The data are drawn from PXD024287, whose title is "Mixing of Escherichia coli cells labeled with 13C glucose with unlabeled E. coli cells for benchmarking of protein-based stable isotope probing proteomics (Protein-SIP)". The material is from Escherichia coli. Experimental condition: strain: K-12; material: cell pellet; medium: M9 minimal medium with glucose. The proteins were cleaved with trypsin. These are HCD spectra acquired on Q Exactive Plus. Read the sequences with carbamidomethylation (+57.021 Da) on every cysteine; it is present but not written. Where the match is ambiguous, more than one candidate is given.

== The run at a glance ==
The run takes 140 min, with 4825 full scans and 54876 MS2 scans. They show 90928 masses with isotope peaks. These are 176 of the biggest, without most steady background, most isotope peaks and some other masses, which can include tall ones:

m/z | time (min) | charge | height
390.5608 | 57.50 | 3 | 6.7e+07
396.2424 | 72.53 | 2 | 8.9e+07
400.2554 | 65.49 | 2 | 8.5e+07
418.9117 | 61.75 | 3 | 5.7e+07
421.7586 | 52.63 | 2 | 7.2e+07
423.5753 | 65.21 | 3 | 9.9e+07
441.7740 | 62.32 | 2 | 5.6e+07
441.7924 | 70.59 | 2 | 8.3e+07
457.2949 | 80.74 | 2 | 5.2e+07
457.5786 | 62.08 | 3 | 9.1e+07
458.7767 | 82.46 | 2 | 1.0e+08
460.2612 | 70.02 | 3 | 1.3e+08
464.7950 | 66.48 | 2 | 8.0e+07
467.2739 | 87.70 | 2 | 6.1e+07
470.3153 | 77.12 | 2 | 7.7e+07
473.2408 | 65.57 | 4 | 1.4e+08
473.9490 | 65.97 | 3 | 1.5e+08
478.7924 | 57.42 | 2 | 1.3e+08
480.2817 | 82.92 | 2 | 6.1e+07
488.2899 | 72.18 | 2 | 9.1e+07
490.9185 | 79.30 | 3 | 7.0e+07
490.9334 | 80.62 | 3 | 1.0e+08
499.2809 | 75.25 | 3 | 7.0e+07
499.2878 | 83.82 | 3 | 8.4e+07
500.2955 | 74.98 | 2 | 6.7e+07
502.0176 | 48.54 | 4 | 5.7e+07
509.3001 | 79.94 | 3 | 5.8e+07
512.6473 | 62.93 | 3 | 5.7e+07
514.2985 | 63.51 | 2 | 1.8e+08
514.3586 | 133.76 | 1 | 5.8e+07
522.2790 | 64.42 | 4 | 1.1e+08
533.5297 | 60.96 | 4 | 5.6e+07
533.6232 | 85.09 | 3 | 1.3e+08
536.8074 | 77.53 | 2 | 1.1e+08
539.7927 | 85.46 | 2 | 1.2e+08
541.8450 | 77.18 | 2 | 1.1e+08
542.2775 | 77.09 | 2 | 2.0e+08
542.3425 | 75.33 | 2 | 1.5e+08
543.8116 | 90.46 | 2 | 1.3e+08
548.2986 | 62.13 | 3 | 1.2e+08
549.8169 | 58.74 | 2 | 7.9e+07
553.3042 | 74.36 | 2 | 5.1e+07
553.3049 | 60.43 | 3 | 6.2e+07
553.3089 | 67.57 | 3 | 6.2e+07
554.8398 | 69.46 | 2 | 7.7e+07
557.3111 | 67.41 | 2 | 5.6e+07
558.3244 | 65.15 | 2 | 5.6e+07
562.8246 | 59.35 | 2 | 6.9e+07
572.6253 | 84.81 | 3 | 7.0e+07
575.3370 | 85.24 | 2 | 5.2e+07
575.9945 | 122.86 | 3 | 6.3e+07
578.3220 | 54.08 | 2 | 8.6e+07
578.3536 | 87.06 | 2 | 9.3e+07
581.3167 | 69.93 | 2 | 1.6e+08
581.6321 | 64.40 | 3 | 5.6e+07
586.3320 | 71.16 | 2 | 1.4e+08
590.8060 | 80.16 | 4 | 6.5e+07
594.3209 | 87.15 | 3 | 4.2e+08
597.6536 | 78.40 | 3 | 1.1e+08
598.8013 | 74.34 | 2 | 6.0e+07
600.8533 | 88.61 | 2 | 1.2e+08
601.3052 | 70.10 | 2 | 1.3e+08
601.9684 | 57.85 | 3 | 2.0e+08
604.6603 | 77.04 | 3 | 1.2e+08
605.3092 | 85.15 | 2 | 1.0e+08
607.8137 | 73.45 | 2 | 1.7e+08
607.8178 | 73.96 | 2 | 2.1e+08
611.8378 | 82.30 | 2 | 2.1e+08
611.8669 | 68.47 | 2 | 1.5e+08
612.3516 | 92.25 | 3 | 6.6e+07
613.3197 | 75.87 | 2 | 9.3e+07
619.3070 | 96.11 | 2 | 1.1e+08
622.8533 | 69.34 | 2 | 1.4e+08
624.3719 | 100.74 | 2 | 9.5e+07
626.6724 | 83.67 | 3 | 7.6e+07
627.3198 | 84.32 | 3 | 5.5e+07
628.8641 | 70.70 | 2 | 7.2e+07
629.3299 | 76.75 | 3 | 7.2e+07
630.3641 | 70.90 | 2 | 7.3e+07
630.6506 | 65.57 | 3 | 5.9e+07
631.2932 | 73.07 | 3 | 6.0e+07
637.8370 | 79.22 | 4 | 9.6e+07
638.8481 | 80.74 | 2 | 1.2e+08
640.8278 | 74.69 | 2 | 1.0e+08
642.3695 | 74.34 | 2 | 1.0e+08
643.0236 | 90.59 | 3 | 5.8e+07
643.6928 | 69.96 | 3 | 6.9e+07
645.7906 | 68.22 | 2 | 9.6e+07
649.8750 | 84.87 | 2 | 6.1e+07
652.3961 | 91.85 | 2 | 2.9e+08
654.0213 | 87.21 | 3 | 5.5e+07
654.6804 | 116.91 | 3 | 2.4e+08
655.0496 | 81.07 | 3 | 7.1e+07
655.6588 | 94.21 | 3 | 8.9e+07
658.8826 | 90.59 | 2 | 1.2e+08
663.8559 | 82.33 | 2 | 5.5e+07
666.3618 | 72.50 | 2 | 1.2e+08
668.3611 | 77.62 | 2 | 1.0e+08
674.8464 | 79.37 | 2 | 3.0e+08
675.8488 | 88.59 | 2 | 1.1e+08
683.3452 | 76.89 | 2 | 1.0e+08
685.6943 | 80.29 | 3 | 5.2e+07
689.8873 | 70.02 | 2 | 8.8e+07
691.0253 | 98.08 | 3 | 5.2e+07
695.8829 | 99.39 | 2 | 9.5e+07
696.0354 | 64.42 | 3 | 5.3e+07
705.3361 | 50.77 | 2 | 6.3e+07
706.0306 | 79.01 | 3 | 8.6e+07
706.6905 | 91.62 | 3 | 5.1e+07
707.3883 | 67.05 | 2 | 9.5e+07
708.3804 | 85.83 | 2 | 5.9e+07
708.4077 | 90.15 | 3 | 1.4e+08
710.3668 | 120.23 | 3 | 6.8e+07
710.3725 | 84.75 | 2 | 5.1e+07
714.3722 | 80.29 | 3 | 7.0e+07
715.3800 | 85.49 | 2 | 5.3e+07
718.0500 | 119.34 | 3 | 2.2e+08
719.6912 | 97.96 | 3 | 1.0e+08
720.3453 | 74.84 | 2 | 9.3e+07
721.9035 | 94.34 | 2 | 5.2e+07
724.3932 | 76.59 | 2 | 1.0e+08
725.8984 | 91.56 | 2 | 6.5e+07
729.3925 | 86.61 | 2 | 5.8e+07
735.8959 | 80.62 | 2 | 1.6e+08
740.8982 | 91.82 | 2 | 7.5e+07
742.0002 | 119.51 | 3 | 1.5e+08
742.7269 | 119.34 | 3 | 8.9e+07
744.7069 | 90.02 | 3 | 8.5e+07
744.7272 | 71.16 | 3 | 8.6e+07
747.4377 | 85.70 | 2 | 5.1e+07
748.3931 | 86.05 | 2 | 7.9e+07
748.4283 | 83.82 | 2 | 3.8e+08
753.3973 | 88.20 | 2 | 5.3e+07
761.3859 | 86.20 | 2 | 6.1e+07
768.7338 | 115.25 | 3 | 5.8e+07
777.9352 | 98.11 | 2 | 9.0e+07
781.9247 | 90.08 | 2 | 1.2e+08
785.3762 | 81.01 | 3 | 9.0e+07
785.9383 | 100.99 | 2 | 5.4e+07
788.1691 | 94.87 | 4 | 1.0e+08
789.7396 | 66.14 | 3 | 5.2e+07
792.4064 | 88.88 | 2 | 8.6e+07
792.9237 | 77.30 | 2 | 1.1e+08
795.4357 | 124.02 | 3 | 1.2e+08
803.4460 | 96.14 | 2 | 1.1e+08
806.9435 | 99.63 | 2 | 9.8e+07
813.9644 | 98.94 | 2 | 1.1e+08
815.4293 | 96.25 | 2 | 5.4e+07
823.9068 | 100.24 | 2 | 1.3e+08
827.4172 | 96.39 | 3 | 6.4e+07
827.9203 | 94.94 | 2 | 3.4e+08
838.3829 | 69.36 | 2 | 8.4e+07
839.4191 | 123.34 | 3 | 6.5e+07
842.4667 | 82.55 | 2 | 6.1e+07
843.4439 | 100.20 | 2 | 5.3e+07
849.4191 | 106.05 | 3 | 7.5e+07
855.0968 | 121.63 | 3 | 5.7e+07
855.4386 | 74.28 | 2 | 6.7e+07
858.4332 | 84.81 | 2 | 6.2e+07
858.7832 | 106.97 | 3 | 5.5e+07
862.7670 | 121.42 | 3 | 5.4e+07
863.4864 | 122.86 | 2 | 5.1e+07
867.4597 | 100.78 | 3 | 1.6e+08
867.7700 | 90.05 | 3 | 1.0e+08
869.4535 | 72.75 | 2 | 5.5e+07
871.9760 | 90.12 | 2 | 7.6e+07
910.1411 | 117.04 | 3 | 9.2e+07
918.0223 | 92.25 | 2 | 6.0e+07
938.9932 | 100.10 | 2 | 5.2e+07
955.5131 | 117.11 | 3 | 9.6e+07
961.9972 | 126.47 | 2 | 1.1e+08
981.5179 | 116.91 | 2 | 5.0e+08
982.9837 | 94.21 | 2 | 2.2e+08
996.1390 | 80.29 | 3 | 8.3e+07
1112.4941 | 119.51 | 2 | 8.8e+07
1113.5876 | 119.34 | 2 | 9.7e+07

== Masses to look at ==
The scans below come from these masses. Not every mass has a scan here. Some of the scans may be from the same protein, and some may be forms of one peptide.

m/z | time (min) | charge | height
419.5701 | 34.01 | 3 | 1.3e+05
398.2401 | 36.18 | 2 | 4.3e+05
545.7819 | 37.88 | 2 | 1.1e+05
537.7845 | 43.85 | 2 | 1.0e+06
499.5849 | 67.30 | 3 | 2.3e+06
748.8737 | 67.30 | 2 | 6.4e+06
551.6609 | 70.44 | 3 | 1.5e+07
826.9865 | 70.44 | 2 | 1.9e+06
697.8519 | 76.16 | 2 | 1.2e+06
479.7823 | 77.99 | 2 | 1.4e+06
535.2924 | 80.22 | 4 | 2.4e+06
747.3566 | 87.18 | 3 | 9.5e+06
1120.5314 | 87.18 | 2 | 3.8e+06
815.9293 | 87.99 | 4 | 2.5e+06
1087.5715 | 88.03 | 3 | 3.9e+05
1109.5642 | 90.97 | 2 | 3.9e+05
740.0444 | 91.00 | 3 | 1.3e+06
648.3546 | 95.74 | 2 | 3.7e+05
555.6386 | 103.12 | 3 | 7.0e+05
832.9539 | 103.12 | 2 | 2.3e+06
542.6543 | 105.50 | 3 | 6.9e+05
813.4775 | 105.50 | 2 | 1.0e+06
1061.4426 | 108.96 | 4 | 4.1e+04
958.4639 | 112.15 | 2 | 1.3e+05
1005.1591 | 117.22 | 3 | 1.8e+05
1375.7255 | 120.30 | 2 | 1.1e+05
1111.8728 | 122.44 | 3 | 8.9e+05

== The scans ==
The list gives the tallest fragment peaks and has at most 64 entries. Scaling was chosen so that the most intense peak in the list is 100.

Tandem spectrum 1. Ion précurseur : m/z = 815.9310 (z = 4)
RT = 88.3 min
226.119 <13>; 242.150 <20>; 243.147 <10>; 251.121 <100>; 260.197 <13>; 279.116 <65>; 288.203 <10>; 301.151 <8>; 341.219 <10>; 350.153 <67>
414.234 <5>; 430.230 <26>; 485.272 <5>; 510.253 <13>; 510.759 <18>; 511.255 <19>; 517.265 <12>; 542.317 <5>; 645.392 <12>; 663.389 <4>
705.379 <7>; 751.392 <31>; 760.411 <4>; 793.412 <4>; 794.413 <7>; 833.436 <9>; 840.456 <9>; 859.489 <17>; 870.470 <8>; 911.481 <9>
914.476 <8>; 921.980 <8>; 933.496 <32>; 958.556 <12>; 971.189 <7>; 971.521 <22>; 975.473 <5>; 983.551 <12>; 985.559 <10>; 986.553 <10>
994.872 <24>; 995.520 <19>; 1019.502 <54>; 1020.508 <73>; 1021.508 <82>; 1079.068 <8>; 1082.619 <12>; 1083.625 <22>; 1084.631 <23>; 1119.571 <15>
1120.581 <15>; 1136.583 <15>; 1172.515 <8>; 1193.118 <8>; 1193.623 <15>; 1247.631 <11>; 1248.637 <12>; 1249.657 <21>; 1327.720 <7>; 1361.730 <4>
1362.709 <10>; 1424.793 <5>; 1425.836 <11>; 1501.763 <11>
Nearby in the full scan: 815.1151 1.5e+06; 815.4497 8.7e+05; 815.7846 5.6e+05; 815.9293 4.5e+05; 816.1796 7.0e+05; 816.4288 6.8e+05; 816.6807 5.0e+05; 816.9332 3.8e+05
Plausible peptides: {"FMALGSGVIIDADKGYVVTNNHVVDNATVIK": "very high"}
Protein: Periplasmic serine endoprotease DegP (degP, P0C0V1)
Peak identities:
mz,ion
260.197,y2
645.392,y6
760.411,y7
859.489,y8
958.556,y9
921.980,y17++
1079.068,y20++
1136.583,y21++
1193.118,y22++
1249.657,y23++
833.436,y23+++
1327.720,y25++
914.476,y26+++
933.496,y27+++
971.189,y28+++
994.872,y29+++
279.116,b2
350.153,b3
1362.709,y26-NH3++
251.121,a2
242.150,internal ALG
301.151,internal DKG
414.234,internal VVTN
971.521,y28+++ 13C
1193.623,y22++ 13C
Apparently also in the isolation window: NKPATLSTGLVIQVPEYLSPGEK, charge 3, m/z 814.45; its peaks: b2 243.147, y4 430.230, y5 517.265, y7 793.412, b9 870.470, b10 983.551, y9 1019.502, b11 1082.619

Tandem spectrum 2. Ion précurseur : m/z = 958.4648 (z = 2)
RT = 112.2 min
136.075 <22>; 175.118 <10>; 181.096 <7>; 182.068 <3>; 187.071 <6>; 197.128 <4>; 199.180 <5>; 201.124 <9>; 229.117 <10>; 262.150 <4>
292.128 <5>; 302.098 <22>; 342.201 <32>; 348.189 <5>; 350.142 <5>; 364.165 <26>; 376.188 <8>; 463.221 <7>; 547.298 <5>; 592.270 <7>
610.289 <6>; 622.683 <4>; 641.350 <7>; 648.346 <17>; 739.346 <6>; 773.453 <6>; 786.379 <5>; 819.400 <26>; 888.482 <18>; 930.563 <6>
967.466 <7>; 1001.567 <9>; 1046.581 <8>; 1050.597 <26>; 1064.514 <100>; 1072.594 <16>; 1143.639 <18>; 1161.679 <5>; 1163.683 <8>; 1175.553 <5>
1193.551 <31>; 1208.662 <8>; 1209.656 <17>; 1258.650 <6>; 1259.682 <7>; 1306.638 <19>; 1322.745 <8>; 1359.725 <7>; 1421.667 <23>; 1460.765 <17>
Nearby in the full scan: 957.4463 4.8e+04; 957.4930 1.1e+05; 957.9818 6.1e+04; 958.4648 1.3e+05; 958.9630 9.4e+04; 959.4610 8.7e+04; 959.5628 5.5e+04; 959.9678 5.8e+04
Plausible peptides: {"FSFIDIEPGFDTPQFR": "very high"}
Protein: Type IV methyl-directed restriction enzyme EcoKMcrB subunit (mcrB, P15005)
Peak identities:
mz,ion
175.118,y1
547.298,y4
648.346,y5
967.466,y8
1064.514,y9
1193.551,y10
1306.638,y11
1421.667,y12
610.289,b5
1175.553,y10-H2O
364.165,b3-H2O
592.270,b5-H2O
342.201,internal IDI
348.189,internal SFI
376.188,internal FID
463.221,internal SFID

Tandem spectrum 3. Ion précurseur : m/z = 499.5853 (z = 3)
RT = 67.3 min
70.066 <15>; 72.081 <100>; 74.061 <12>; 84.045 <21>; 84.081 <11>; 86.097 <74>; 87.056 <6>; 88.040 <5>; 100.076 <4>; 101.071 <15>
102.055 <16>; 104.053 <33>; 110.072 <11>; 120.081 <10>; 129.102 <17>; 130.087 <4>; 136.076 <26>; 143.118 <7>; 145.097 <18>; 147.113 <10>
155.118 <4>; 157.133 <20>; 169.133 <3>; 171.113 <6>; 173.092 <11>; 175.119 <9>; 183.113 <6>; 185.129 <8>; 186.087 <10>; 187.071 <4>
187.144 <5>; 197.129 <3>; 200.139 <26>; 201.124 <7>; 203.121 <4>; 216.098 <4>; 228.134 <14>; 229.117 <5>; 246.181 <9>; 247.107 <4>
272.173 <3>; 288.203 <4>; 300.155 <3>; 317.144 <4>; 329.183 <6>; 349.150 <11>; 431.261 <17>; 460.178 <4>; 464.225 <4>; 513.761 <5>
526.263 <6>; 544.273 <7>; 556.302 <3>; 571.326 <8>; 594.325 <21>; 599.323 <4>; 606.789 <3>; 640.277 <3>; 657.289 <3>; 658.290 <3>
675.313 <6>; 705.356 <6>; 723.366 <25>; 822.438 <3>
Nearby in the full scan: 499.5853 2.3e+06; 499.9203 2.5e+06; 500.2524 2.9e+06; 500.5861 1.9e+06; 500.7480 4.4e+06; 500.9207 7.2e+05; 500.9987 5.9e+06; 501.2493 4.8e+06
Plausible peptides: {"NLTSQMVEYGQVK": "very high"}
Protein: Periplasmic serine endoprotease DegP (degP, P0C0V1)
Peak identities:
mz,ion
147.113,y1
74.061,y1++
246.181,y2
431.261,y4
594.325,y5
723.366,y6
822.438,y7
228.134,b2
329.183,b3
544.273,b5
675.313,b6
129.102,y1-H2O
130.087,y1-NH3
705.356,y6-H2O
526.263,b5-H2O
658.290,b6-NH3
87.056,a1
200.139,a2
186.087,internal GQ
201.124,internal VE-CO
216.098,internal SQ
229.117,internal VE
317.144,internal TSQ
349.150,internal YGQ
72.081,immonium V
84.045,immonium E-H2O
84.081,immonium K-NH3
86.097,immonium L/I
101.071,immonium Q
102.055,immonium E
104.053,immonium M
136.076,immonium Y

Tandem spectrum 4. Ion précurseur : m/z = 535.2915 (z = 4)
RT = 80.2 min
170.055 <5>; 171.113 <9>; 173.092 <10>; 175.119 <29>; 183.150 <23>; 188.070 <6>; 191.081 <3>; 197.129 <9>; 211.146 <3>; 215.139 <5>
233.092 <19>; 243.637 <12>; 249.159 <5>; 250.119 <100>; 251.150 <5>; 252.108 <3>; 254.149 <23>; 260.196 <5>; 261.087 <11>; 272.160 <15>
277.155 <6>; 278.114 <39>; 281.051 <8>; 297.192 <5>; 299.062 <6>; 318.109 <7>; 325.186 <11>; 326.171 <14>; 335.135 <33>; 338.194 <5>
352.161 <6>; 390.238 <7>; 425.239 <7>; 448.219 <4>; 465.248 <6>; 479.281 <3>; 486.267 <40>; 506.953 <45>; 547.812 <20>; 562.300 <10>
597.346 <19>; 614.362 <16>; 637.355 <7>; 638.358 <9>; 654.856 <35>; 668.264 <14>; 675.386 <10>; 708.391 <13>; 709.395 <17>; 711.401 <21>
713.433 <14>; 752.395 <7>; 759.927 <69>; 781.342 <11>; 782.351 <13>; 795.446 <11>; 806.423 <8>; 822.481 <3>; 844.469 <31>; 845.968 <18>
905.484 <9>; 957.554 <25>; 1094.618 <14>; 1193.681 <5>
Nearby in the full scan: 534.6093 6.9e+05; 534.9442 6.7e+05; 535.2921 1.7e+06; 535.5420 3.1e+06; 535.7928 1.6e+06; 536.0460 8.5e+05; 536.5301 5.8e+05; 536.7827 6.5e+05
Plausible peptides: {"NYGITAPIDVHLMVKPVDR": "very high"}
Protein: Ribulose-phosphate 3-epimerase (rpe, P0AG09)
Peak identities:
mz,ion
175.119,y1
486.267,y4
243.637,y4++
614.362,y5
713.433,y6
844.469,y7
957.554,y8
479.281,y8++
1094.618,y9
547.812,y9++
1193.681,y10
597.346,y10++
654.856,y11++
711.401,y12++
759.927,y13++
506.953,y13+++
795.446,y14++
845.968,y15++
278.114,b2
335.135,b3
448.219,b4
261.087,b2-NH3
318.109,b3-NH3
250.119,a2
171.113,internal GI
173.092,internal TA
183.150,internal PI-CO
197.129,internal PV
211.146,internal PI
215.139,internal IT
251.150,internal HL
254.149,internal GIT-H2O
272.160,internal GIT
326.171,internal PID
352.161,internal DVH
425.239,internal PIDV
465.248,internal IDVH
562.300,internal PIDVH
675.386,internal PIDVHL
Apparently also in the isolation window: NHETGELLATFELK, charge 3, m/z 534.61; its peaks: b2 252.108, y2 260.196, y5 637.355, b6 668.264, y6 708.391, b7 781.342

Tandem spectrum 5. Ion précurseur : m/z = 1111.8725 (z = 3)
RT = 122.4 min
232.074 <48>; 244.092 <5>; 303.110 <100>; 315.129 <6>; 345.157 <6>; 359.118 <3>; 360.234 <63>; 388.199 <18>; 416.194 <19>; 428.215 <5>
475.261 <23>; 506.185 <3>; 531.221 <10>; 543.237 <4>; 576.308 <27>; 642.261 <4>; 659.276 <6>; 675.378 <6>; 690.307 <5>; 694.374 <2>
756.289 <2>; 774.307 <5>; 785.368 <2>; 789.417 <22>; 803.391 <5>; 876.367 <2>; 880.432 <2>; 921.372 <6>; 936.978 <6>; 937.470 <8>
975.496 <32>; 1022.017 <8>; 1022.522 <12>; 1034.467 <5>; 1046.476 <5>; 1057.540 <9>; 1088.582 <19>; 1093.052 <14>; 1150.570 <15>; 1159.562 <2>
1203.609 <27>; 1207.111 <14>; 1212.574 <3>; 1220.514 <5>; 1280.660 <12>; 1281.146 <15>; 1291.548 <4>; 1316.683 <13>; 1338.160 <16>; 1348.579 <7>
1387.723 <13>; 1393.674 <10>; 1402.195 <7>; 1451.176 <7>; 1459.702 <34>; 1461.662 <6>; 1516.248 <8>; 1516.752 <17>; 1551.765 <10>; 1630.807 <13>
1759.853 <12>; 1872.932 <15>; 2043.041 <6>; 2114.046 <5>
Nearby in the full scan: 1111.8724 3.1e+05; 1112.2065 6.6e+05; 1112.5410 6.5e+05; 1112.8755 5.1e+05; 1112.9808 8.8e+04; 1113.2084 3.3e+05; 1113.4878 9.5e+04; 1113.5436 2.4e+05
Plausible peptides: unknown

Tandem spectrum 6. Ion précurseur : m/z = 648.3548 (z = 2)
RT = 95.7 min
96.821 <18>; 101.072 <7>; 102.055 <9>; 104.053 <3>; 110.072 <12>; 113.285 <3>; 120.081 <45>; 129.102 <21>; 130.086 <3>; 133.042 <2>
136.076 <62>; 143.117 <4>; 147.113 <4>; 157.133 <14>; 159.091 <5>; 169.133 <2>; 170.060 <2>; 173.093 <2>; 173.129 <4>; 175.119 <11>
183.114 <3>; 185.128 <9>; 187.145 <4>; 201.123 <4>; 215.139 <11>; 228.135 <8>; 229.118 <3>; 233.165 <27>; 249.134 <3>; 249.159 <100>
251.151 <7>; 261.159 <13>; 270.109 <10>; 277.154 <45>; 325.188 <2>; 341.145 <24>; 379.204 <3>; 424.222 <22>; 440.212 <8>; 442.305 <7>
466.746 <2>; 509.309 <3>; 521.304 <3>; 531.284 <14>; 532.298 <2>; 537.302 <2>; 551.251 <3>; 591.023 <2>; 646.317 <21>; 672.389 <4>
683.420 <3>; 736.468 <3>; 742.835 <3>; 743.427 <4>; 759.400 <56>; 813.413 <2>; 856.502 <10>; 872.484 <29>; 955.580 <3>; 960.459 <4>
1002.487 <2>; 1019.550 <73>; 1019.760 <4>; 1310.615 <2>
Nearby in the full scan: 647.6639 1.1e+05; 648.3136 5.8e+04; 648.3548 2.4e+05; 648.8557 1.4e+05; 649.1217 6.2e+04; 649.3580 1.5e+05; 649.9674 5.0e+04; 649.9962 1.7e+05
Plausible peptides: {"YIFIIDEINR": "very high"}
Protein: Type IV methyl-directed restriction enzyme EcoKMcrB subunit (mcrB, P15005)
Peak identities:
mz,ion
175.119,y1
531.284,y4
646.317,y5
759.400,y6
872.484,y7
1019.550,y8
277.154,b2
424.222,b3
537.302,b4
249.159,a2
509.309,a4
201.123,internal ID-CO
228.135,internal IN
229.118,internal ID
233.165,internal IF-CO
261.159,internal IF
102.055,immonium E
120.081,immonium F
136.076,immonium Y

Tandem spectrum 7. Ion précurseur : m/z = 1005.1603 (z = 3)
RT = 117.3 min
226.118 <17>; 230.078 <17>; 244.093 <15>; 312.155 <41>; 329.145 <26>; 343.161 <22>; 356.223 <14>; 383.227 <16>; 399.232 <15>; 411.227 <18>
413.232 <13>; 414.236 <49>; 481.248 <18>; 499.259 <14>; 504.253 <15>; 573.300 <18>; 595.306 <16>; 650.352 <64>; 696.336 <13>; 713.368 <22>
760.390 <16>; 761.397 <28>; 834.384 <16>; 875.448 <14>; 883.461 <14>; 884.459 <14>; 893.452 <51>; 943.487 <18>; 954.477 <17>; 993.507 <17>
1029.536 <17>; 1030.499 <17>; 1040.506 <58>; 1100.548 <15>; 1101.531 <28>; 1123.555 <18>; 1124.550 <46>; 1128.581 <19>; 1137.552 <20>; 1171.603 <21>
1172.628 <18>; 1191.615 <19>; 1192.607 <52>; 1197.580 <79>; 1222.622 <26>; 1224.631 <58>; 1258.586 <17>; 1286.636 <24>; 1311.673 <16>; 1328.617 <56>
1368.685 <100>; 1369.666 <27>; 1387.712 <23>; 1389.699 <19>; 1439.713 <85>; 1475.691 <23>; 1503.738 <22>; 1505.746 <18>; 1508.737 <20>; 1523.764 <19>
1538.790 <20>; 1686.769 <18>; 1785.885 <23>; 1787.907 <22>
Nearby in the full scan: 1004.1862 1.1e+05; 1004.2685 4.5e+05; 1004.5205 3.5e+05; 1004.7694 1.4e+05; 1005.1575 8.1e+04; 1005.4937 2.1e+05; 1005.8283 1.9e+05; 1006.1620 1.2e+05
Plausible peptides: {"VN[Deamidated]NIGEIAAAGADMFVAGSAIFDQPDYKK": "moderate", "VNN[Deamidated]IGEIAAAGADMFVAGSAIFDQPDYKK": "very low"}
Protein: Ribulose-phosphate 3-epimerase (rpe, P0AG09)
Peak identities for the leading candidate:
mz,ion
650.352,y5
893.452,y7
1040.506,y8
1224.631,y10
1311.673,y11
1368.685,y12
1439.713,y13
1538.790,y14
1030.499,y19++
1101.531,y21++
1286.636,y25++
329.145,b3
499.259,b5
883.461,b9
954.477,b10
1197.580,b13
1328.617,b14
1475.691,b15
760.390,y6-H2O
761.397,y6-NH3
481.248,b5-H2O
993.507,b11-H2O
226.118,internal QP
230.078,internal N[Deamidated]N
244.093,internal DQ
343.161,internal N[Deamidated]NI
884.459,b9 13C

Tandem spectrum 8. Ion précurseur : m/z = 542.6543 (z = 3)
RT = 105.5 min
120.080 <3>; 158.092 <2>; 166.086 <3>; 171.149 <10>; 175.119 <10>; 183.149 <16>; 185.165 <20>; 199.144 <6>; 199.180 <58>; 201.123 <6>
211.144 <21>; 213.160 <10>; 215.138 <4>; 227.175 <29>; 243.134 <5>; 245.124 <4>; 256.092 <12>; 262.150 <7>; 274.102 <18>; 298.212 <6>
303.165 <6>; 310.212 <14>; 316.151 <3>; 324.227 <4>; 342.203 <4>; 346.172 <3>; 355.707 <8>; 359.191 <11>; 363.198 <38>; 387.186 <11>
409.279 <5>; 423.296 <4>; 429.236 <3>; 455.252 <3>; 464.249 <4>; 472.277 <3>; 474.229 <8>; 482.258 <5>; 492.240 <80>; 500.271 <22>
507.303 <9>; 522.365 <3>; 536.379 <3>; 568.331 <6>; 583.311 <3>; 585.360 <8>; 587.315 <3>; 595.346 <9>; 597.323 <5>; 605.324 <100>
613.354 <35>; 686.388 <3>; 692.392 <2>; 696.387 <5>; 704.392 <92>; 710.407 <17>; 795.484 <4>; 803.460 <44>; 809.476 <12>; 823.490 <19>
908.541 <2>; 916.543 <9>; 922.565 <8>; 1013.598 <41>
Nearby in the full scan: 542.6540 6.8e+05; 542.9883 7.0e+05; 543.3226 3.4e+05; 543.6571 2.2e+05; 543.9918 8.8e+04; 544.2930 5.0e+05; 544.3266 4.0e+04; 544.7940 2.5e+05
Plausible peptides: {"LLASDIPLVVIETSR": "very high"}
Protein: Putative cation/proton antiporter YbaL (ybaL, P39830)
Peak identities:
mz,ion
175.119,y1
262.150,y2
363.198,y3
492.240,y4
605.324,y5
303.165,y5++
704.392,y6
803.460,y7
916.543,y8
1013.598,y9
507.303,y9++
227.175,b2
298.212,b3
500.271,b5
613.354,b6
710.407,b7
823.490,b8
922.565,b9
158.092,y1-NH3
245.124,y2-NH3
346.172,y3-NH3
474.229,y4-H2O
587.315,y5-H2O
686.388,y6-H2O
482.258,b5-H2O
595.346,b6-H2O
692.392,b7-H2O
199.180,a2
472.277,a5
585.360,a6
171.149,internal VV-CO
183.149,internal IP-CO
185.165,internal LV-CO
199.144,internal VV
211.144,internal IP
213.160,internal LV
215.138,internal IE-CO
243.134,internal IE
256.092,internal ASD-H2O
274.102,internal ASD
310.212,internal PLV
316.151,internal SDI
324.227,internal IPL
342.203,internal VIE
387.186,internal LASD
409.279,internal PLVV
423.296,internal IPLV
522.365,internal PLVVI

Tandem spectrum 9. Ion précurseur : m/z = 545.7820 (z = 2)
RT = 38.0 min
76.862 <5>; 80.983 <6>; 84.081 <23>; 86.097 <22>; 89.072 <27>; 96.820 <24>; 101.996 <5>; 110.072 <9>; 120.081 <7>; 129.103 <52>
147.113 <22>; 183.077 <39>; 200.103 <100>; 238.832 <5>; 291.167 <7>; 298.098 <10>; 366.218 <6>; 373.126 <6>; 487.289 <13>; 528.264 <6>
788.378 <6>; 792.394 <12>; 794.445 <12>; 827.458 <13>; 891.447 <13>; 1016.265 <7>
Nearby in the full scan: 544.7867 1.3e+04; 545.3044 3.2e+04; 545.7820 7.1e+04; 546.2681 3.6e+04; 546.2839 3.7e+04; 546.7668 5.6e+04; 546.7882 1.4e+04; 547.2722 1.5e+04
Plausible peptides: {"AQVGTM[Oxidation]PVGSK": "very high"}
Protein: Periplasmic serine endoprotease DegP (degP, P0C0V1)
Peak identities:
mz,ion
147.113,y1
291.167,y3
487.289,y5
792.394,y8
200.103,b2
129.103,y1-H2O
827.458,y9-CH4SO
183.077,b2-NH3
84.081,immonium K-NH3

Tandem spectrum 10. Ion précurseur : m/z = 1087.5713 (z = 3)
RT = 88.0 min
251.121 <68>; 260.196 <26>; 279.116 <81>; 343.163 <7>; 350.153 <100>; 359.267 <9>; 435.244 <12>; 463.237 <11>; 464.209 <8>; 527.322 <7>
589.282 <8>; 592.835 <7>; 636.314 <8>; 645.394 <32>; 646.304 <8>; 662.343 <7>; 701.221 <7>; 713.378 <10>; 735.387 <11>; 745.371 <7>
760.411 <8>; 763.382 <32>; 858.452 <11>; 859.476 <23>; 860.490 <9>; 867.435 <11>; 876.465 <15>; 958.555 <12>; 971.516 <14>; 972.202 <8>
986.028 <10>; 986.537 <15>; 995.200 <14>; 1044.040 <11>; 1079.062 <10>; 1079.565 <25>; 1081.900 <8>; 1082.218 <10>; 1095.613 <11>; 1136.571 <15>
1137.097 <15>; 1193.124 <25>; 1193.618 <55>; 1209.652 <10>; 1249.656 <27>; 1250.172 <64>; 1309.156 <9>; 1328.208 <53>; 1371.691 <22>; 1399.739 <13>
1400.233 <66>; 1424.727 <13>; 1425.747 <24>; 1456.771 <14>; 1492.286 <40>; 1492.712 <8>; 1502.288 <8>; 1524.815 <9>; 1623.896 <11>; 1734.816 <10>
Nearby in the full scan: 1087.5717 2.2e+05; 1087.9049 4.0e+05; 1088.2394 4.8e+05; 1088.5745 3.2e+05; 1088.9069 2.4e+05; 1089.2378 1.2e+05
Same neutral mass as scan 1, in a different charge state and at about the same time. The peaks in common include that scan's y6, y7, y8, y9, y20++, y21++, y22++ and y23++.
Plausible peptides: {"FMALGSGVIIDADKGYVVTNNHVVDNATVIK": "very high"}
Protein: Periplasmic serine endoprotease DegP (degP, P0C0V1)
Peak identities:
mz,ion
260.196,y2
359.267,y3
645.394,y6
760.411,y7
859.476,y8
958.555,y9
1095.613,y10
1209.652,y11
662.343,y12++
1424.727,y13
986.028,y18++
1079.062,y20++
1136.571,y21++
1193.124,y22++
1249.656,y23++
1399.739,y27++
279.116,b2
350.153,b3
463.237,b4
763.382,b8
876.465,b9
589.282,b6-H2O
646.304,b7-H2O
745.371,b8-H2O
858.452,b9-H2O
251.121,a2
435.244,a4
735.387,a8
1081.900,parent-NH3+++
464.209,internal DKGY
986.537,y18++ 13C
1079.565,y20++ 13C
1193.618,y22++ 13C

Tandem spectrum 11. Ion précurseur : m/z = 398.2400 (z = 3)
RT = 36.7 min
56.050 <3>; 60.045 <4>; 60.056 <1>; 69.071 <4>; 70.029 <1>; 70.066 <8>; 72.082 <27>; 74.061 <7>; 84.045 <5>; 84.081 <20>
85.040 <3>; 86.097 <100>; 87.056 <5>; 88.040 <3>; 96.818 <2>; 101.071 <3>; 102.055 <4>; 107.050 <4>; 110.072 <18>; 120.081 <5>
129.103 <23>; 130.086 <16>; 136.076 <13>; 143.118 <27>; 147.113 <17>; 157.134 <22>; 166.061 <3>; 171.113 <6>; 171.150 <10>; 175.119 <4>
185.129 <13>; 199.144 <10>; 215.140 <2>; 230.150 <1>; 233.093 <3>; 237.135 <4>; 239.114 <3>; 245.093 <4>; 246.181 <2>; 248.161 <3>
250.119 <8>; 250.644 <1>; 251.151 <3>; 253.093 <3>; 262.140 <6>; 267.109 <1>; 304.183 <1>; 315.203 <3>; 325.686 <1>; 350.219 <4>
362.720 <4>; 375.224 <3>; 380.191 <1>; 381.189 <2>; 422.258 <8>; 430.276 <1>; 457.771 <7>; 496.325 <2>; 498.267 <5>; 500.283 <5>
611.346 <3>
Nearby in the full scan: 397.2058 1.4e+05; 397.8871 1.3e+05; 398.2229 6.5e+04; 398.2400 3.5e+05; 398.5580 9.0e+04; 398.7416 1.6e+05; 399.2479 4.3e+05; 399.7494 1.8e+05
Plausible peptides: unknown

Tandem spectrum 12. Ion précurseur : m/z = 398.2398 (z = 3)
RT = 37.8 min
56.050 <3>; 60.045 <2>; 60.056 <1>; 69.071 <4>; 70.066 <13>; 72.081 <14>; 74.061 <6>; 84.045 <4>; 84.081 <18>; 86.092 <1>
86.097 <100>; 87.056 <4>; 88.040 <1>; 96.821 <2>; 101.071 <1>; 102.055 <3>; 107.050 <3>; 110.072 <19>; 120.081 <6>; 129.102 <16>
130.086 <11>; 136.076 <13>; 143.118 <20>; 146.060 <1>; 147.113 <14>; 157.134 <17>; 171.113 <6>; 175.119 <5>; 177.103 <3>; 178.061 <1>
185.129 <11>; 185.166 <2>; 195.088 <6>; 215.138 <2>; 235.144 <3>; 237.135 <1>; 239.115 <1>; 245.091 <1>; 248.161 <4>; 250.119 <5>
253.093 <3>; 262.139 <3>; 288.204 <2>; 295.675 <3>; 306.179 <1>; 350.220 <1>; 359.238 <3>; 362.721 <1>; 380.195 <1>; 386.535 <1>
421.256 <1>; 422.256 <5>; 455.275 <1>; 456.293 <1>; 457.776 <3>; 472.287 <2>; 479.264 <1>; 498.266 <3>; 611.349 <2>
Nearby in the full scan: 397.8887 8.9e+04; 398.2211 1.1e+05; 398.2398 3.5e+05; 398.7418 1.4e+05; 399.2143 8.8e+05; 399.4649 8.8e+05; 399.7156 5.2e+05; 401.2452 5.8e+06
Plausible peptides: none found

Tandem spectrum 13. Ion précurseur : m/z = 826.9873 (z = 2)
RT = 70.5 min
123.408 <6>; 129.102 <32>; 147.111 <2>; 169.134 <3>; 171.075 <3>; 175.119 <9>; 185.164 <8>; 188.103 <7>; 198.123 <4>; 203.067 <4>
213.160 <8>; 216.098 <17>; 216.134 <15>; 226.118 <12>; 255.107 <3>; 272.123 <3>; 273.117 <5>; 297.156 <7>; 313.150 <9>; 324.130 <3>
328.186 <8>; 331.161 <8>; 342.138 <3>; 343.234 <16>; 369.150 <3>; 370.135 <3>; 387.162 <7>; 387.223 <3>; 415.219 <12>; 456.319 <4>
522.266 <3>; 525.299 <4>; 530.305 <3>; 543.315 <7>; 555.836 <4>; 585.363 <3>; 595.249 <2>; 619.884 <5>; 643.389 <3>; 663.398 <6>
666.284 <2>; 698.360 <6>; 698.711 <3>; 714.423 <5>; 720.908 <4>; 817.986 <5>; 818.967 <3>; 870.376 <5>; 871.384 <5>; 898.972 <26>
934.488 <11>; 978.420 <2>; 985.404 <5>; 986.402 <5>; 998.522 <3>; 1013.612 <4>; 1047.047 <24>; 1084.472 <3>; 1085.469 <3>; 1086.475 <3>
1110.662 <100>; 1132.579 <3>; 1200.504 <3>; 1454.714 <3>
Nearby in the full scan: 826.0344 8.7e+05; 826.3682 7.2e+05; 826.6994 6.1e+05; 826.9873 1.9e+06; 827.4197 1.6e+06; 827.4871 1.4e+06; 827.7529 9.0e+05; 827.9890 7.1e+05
Plausible peptides: {"VLDSKPSVLALNIQR": "very high"}
Protein: Periplasmic serine endoprotease DegP (degP, P0C0V1)
Peak identities:
mz,ion
175.119,y1
530.305,y4
643.389,y5
714.423,y6
1013.612,y9
1110.662,y10
555.836,y10++
619.884,y11++
663.398,y12++
720.908,y13++
213.160,b2
328.186,b3
415.219,b4
543.315,b5
525.299,b5-H2O
185.164,a2
387.223,a4
817.986,parent-H2O++
313.150,internal DSK-H2O
331.161,internal DSK
Apparently also in the isolation window: NTGNPQAPGTLIGASRDEDELPVK, charge 3, m/z 827.08; its peaks: y1 147.111, b2 216.098, b3 273.117, y3 343.234, b4 387.162, y4 456.319, y5 585.363

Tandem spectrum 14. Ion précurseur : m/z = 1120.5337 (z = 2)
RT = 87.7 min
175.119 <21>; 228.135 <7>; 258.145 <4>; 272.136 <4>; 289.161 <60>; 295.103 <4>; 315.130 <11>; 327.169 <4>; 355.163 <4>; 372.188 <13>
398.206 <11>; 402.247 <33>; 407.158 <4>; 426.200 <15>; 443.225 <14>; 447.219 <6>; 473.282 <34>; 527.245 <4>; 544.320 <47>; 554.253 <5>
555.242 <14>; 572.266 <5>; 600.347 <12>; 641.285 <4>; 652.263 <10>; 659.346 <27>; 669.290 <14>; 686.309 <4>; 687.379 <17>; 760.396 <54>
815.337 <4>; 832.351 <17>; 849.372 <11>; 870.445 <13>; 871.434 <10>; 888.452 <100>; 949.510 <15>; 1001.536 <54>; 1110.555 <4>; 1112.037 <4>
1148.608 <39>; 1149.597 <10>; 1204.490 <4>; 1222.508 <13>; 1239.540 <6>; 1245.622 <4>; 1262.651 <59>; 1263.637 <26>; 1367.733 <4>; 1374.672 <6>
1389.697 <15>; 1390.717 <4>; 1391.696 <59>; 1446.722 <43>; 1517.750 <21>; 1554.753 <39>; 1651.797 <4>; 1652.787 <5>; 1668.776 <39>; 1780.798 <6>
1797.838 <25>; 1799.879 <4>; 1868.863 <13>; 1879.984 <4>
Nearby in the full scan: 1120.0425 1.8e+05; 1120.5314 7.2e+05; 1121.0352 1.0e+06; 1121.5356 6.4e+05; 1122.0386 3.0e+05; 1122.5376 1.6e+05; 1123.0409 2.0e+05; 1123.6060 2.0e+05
Plausible peptides: {"SGLNAENYENFIQTDAAINR": "very high"}
Protein: Periplasmic serine endoprotease DegP (degP, P0C0V1)
Peak identities:
mz,ion
175.119,y1
289.161,y2
402.247,y3
473.282,y4
544.320,y5
659.346,y6
760.396,y7
888.452,y8
1001.536,y9
1148.608,y10
1262.651,y11
1391.696,y12
1554.753,y13
1797.838,y15
1868.863,y16
258.145,b3
372.188,b4
443.225,b5
572.266,b6
686.309,b7
849.372,b8
272.136,y2-NH3
870.445,y8-H2O
871.434,y8-NH3
1245.622,y11-NH3
1374.672,y12-NH3
1780.798,y15-NH3
355.163,b4-NH3
426.200,b5-NH3
554.253,b6-H2O
555.242,b6-NH3
669.290,b7-NH3
832.351,b8-NH3
1222.508,b11-NH3
228.135,internal LN
315.130,internal NAE
407.158,internal ENY

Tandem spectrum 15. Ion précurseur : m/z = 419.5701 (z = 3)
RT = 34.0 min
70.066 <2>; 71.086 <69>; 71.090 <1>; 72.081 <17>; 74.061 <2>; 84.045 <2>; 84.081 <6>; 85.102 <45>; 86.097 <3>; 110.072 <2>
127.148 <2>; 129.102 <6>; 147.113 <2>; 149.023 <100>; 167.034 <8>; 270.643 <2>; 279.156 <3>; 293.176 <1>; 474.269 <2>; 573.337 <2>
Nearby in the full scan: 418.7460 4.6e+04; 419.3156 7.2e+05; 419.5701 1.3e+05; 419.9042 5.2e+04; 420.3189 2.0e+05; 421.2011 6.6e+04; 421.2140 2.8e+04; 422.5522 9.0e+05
Plausible peptides: {"GKDQGVVVNNVK": "high"}
Protein: Periplasmic serine endoprotease DegP (degP, P0C0V1)
Peak identities:
mz,ion
147.113,y1
74.061,y1++
474.269,y4
573.337,y5
129.102,y1-H2O
72.081,immonium V
84.045,immonium Q-NH3
84.081,immonium K-NH3

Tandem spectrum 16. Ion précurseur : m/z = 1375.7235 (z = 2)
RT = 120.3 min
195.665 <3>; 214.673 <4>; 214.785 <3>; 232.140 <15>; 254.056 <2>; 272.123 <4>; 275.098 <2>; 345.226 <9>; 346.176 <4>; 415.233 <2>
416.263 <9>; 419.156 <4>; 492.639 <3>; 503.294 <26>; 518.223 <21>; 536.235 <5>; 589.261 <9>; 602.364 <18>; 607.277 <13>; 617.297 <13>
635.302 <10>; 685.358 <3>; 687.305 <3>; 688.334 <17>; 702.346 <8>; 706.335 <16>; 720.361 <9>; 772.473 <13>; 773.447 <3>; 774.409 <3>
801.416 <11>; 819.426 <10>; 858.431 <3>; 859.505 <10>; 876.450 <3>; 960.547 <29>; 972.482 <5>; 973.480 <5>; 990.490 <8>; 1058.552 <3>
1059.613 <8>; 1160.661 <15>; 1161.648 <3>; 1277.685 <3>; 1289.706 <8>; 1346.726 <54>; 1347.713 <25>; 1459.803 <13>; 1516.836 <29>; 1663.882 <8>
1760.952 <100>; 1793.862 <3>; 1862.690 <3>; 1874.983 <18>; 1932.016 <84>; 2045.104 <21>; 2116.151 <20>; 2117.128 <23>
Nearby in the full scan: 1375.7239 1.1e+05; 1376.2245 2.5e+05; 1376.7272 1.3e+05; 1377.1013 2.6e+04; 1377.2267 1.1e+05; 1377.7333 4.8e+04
Plausible peptides: {"VGDYTVAIGNPFGLGETVTSGIVSALGR": "very high"}
Protein: Periplasmic serine endoprotease DegP (degP, P0C0V1)
Peak identities:
mz,ion
232.140,y2
345.226,y3
416.263,y4
503.294,y5
602.364,y6
772.473,y8
859.505,y9
960.547,y10
1059.613,y11
1160.661,y12
1289.706,y13
1346.726,y14
1459.803,y15
1516.836,y16
1663.882,y17
1760.952,y18
1874.983,y19
1932.016,y20
2045.104,y21
2116.151,y22
272.123,b3
536.235,b5
635.302,b6
706.335,b7
819.426,b8
876.450,b9
990.490,b10
518.223,b5-H2O
617.297,b6-H2O
688.334,b7-H2O
801.416,b8-H2O
858.431,b9-H2O
972.482,b10-H2O
415.233,internal PFGL
973.480,b10-H2O 13C

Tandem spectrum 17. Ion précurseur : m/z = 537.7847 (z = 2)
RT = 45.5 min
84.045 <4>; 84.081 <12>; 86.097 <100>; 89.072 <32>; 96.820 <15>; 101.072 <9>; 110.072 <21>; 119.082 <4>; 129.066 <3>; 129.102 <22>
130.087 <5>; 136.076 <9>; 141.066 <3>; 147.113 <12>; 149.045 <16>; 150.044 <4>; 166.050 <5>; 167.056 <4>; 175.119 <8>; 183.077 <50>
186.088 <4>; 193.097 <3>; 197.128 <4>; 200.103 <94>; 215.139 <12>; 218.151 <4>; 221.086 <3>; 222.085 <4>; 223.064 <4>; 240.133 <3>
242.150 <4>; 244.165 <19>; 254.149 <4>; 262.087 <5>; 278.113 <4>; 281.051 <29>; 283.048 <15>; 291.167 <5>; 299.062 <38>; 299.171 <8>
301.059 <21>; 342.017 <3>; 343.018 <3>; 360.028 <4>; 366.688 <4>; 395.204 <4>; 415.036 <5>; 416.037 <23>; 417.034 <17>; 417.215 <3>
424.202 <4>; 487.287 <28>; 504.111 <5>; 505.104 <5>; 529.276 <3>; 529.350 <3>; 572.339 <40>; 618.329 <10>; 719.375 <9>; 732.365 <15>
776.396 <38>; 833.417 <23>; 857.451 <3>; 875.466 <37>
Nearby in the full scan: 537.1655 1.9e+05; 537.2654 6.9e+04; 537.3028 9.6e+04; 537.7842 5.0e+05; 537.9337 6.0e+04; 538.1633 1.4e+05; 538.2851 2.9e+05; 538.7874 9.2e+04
Relative to scan 9, the neutral mass is about 15.99 Da lighter. The peaks in common include that scan's b2, y1, y3 and y5. Shifted by that mass: scan 9's y8 to 776.396.
Plausible peptides: {"AQVGTMPVGSK": "very high"}
Protein: Periplasmic serine endoprotease DegP (degP, P0C0V1)
Peak identities:
mz,ion
147.113,y1
291.167,y3
487.287,y5
618.329,y6
719.375,y7
776.396,y8
875.466,y9
200.103,b2
299.171,b3
129.102,y1-H2O
130.087,y1-NH3
857.451,y9-H2O
183.077,b2-NH3
529.276,parent-NH3++
254.149,internal PVG
84.045,immonium Q-NH3
84.081,immonium K-NH3
101.072,immonium Q

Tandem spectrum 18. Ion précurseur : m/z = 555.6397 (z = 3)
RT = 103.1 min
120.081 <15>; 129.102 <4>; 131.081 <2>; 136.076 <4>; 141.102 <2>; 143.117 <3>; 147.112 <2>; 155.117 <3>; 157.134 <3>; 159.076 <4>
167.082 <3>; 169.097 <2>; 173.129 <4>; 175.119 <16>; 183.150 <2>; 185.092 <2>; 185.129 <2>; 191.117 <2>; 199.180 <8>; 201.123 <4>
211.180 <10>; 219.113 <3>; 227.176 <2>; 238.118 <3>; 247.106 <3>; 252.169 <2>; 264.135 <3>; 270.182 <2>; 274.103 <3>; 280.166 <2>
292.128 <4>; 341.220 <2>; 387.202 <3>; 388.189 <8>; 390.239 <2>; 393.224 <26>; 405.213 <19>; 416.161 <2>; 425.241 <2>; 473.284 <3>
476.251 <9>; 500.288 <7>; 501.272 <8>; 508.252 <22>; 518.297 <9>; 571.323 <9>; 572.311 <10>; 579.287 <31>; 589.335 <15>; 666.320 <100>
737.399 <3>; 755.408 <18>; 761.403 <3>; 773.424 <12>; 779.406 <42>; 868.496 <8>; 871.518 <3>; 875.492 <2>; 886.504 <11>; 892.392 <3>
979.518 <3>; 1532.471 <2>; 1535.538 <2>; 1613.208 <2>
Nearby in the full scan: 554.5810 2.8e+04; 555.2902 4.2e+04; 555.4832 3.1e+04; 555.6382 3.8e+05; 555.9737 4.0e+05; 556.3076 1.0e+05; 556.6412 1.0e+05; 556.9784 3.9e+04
Plausible peptides: {"QYLIAPSILSADFAR": "very high"}
Protein: Ribulose-phosphate 3-epimerase (rpe, P0AG09)
Peak identities:
mz,ion
175.119,y1
393.224,y3
508.252,y4
579.287,y5
666.320,y6
779.406,y7
979.518,y9
292.128,b2
405.213,b3
518.297,b4
589.335,b5
773.424,b7
886.504,b8
387.202,b3-H2O
388.189,b3-NH3
500.288,b4-H2O
501.272,b4-NH3
571.323,b5-H2O
572.311,b5-NH3
755.408,b7-H2O
868.496,b8-H2O
264.135,a2
131.081,internal SA-CO
141.102,internal AP-CO
157.134,internal IA-CO
159.076,internal SA
167.082,internal PS-H2O
169.097,internal AP
173.129,internal SI-CO
185.092,internal PS
185.129,internal IA
191.117,internal FA-CO
199.180,internal LI-CO
201.123,internal SI
219.113,internal FA
227.176,internal LI
274.103,internal SAD
390.239,internal YLI
120.081,immonium F
136.076,immonium Y

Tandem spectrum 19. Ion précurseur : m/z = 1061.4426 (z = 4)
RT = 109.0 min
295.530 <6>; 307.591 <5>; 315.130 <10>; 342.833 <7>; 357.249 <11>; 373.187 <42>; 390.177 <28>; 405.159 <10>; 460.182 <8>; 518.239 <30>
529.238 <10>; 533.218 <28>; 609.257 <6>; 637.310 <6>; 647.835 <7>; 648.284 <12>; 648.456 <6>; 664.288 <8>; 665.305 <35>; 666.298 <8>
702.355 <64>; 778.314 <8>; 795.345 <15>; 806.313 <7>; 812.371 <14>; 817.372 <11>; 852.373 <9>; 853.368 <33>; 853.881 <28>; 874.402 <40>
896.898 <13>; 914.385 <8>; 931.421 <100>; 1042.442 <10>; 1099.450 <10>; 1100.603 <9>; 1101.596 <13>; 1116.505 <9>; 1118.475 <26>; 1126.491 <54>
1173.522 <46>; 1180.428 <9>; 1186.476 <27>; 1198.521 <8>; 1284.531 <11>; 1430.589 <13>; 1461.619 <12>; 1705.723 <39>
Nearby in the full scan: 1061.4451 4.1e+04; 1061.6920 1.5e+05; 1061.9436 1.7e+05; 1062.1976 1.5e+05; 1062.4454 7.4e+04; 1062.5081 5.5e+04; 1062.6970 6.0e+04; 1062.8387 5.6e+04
Plausible peptides: {"NFQQFFGDDSPFCQEGSPFQSSPFCQGGQGGN[Deamidated]GGGQQQK": "high"}
Protein: Periplasmic serine endoprotease DegP (degP, P0C0V1)
Peak identities:
mz,ion
702.355,y7
817.372,y8
874.402,y9
931.421,y10
1116.505,y12
1173.522,y13
1461.619,y15
1705.723,y17
853.368,y17++
896.898,y18++
1126.491,y22++
1198.521,y24++
390.177,b3
518.239,b4
665.305,b5
812.371,b6
1099.450,b9
1186.476,b10
1430.589,b12
914.385,y10-NH3
1042.442,y11-NH3
648.284,b5-NH3
795.345,b6-NH3
852.373,b7-NH3
637.310,a5
315.130,internal QEG
373.187,internal PFQ
405.159,internal PFC
533.218,internal PFCQ

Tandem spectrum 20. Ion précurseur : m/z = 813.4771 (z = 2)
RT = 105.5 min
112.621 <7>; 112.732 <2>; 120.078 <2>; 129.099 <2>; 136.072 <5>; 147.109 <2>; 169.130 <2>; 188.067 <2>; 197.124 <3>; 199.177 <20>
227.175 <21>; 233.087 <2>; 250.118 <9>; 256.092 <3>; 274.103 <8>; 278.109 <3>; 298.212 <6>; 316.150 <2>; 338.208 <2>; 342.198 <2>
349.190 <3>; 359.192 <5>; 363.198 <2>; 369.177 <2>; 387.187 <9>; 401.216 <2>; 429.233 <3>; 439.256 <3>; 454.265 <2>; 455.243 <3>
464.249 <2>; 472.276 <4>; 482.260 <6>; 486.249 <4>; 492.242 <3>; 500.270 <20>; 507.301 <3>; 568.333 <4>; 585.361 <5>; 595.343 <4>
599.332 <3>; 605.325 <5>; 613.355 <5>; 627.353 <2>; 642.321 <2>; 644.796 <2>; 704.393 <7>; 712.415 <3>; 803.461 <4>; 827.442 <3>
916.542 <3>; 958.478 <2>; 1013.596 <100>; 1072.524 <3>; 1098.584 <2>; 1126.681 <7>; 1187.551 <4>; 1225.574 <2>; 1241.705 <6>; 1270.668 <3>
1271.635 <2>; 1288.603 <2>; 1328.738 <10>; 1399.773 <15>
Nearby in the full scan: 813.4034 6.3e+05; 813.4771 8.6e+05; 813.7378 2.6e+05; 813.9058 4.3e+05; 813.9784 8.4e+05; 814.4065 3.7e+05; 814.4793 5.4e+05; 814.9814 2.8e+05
The same neutral mass as scan 8, at another charge and at about the same time. The peaks in common include that scan's y3, y4, y5, y6, y7, y8, y9 and y9++.
Plausible peptides: {"LLASDIPLVVIETSR": "very high"}
Protein: Putative cation/proton antiporter YbaL (ybaL, P39830)
Peak identities:
mz,ion
363.198,y3
492.242,y4
605.325,y5
704.393,y6
803.461,y7
916.542,y8
1013.596,y9
507.301,y9++
1126.681,y10
1241.705,y11
1328.738,y12
1399.773,y13
227.175,b2
298.212,b3
500.270,b5
613.355,b6
482.260,b5-H2O
595.343,b6-H2O
472.276,a5
585.361,a6
256.092,internal ASD-H2O
274.103,internal ASD
316.150,internal SDI
387.187,internal LASD
439.256,internal DIPL

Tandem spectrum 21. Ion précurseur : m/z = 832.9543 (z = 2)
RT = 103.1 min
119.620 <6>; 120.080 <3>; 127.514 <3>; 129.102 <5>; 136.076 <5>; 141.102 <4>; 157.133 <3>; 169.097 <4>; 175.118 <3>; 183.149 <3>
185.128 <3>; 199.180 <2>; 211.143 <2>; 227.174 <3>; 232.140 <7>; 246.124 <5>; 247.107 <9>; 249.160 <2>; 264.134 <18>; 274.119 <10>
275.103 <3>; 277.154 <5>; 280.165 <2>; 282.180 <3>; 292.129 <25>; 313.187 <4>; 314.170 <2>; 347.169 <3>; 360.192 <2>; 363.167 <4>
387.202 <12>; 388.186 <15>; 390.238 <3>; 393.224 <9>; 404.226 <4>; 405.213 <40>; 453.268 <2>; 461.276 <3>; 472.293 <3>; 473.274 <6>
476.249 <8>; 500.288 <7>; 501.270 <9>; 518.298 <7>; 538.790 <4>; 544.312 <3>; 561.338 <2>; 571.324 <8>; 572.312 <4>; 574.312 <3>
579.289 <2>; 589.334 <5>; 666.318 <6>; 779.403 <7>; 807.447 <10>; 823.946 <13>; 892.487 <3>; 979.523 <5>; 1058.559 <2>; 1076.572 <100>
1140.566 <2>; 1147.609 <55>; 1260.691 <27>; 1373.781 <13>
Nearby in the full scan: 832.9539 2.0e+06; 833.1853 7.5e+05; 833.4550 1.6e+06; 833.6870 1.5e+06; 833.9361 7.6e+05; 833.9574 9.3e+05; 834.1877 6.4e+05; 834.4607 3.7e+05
Same neutral mass as scan 18, in a different charge state and at about the same time. Shared peaks include that scan's b4, b5, y1, y3, y5, y6, y7 and y9.
Plausible peptides: {"QYLIAPSILSADFAR": "very high"}
Protein: Ribulose-phosphate 3-epimerase (rpe, P0AG09)
Peak identities:
mz,ion
175.118,y1
393.224,y3
579.289,y5
666.318,y6
779.403,y7
892.487,y8
979.523,y9
1076.572,y10
538.790,y10++
1147.609,y11
574.312,y11++
1260.691,y12
1373.781,y13
292.129,b2
405.213,b3
518.298,b4
589.334,b5
1058.559,y10-H2O
274.119,b2-H2O
275.103,b2-NH3
387.202,b3-H2O
388.186,b3-NH3
500.288,b4-H2O
501.270,b4-NH3
571.324,b5-H2O
572.312,b5-NH3
264.134,a2
561.338,a5
823.946,parent-H2O++
141.102,internal AP-CO
157.133,internal IA-CO
169.097,internal AP
185.128,internal IA
199.180,internal LI-CO
227.174,internal LI
249.160,internal YL-CO
277.154,internal YL
282.180,internal IAP
390.238,internal YLI
461.276,internal YLIA
120.080,immonium F
136.076,immonium Y

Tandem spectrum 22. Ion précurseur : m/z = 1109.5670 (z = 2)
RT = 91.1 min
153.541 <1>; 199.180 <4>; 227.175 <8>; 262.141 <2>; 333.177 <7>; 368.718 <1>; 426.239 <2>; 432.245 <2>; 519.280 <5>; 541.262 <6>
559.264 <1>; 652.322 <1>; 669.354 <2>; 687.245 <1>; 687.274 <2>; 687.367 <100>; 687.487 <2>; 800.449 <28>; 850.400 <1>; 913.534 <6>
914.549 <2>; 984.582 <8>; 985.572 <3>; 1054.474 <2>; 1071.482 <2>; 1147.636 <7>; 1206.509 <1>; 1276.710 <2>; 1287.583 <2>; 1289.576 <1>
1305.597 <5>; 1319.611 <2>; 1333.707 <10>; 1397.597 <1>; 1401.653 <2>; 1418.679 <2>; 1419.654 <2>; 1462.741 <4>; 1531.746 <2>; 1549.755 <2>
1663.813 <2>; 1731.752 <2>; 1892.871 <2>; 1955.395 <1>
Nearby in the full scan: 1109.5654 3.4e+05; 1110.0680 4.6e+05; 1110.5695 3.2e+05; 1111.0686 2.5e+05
Plausible peptides: {"LLVDNNSEGEYAIIPASVADK": "very high"}
Protein: Uncharacterized protein YaiL (yaiL, P51024)
Peak identities:
mz,ion
262.141,y2
333.177,y3
432.245,y4
519.280,y5
687.367,y7
800.449,y8
913.534,y9
984.582,y10
1147.636,y11
1333.707,y13
1462.741,y14
1549.755,y15
1663.813,y16
1892.871,y18
227.175,b2
669.354,b6
1071.482,b10
1305.597,b12
1418.679,b13
1531.746,b14
652.322,b6-NH3
1054.474,b10-NH3
1287.583,b12-H2O
1401.653,b13-NH3
199.180,a2
541.262,internal PASVAD

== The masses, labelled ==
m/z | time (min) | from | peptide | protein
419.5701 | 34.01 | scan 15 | GKDQGVVVNNVK | degP
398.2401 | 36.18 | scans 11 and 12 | unknown | -
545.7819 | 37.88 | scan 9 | AQVGTM[Oxidation]PVGSK | degP
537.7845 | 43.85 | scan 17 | AQVGTMPVGSK | degP
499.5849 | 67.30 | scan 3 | NLTSQMVEYGQVK | degP
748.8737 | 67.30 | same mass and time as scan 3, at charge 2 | NLTSQMVEYGQVK | degP
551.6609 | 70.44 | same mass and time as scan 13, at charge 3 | VLDSKPSVLALNIQR | degP
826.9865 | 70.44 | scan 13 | VLDSKPSVLALNIQR | degP
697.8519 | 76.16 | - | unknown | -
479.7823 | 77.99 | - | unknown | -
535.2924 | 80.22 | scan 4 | NYGITAPIDVHLMVKPVDR | rpe
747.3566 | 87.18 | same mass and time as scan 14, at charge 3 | SGLNAENYENFIQTDAAINR | degP
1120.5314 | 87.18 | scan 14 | SGLNAENYENFIQTDAAINR | degP
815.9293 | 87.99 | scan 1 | FMALGSGVIIDADKGYVVTNNHVVDNATVIK | degP
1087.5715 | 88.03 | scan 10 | FMALGSGVIIDADKGYVVTNNHVVDNATVIK | degP
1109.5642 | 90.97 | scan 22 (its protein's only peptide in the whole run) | LLVDNNSEGEYAIIPASVADK | yaiL (rests on one peptide)
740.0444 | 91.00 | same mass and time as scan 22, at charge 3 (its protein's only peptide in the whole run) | LLVDNNSEGEYAIIPASVADK | yaiL (rests on one peptide)
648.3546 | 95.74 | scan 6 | YIFIIDEINR | mcrB
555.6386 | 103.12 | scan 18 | QYLIAPSILSADFAR | rpe
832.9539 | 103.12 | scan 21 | QYLIAPSILSADFAR | rpe
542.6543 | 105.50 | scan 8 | LLASDIPLVVIETSR | ybaL
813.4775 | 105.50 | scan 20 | LLASDIPLVVIETSR | ybaL
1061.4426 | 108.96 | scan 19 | NFQQFFGDDSPFCQEGSPFQSSPFCQGGQGGN[Deamidated]GGGQQQK | degP
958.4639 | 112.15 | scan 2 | FSFIDIEPGFDTPQFR | mcrB
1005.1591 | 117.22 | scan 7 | VN[Deamidated]NIGEIAAAGADMFVAGSAIFDQPDYKK (site uncertain) | rpe
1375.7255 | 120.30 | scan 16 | VGDYTVAIGNPFGLGETVTSGIVSALGR | degP
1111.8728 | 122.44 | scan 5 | unknown | -

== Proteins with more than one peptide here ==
- Scans 1, 3, 9, 10, 13, 14, 15, 16, 17 and 19: 8 peptides of Periplasmic serine endoprotease DegP (degP, P0C0V1). These scans cover residues 71-140, 186-233, 275-287, 352-362, 406-417 and 450-464 of its 474 residues.
- Scans 2 and 6: 2 peptides of Type IV methyl-directed restriction enzyme EcoKMcrB subunit (mcrB, P15005). These scans cover residues 274-283 and 350-365 of its 459 residues.
- Scans 4, 7, 18 and 21: 3 peptides of Ribulose-phosphate 3-epimerase (rpe, P0AG09). These scans cover residues 3-17, 58-76 and 182-210 of its 225 residues.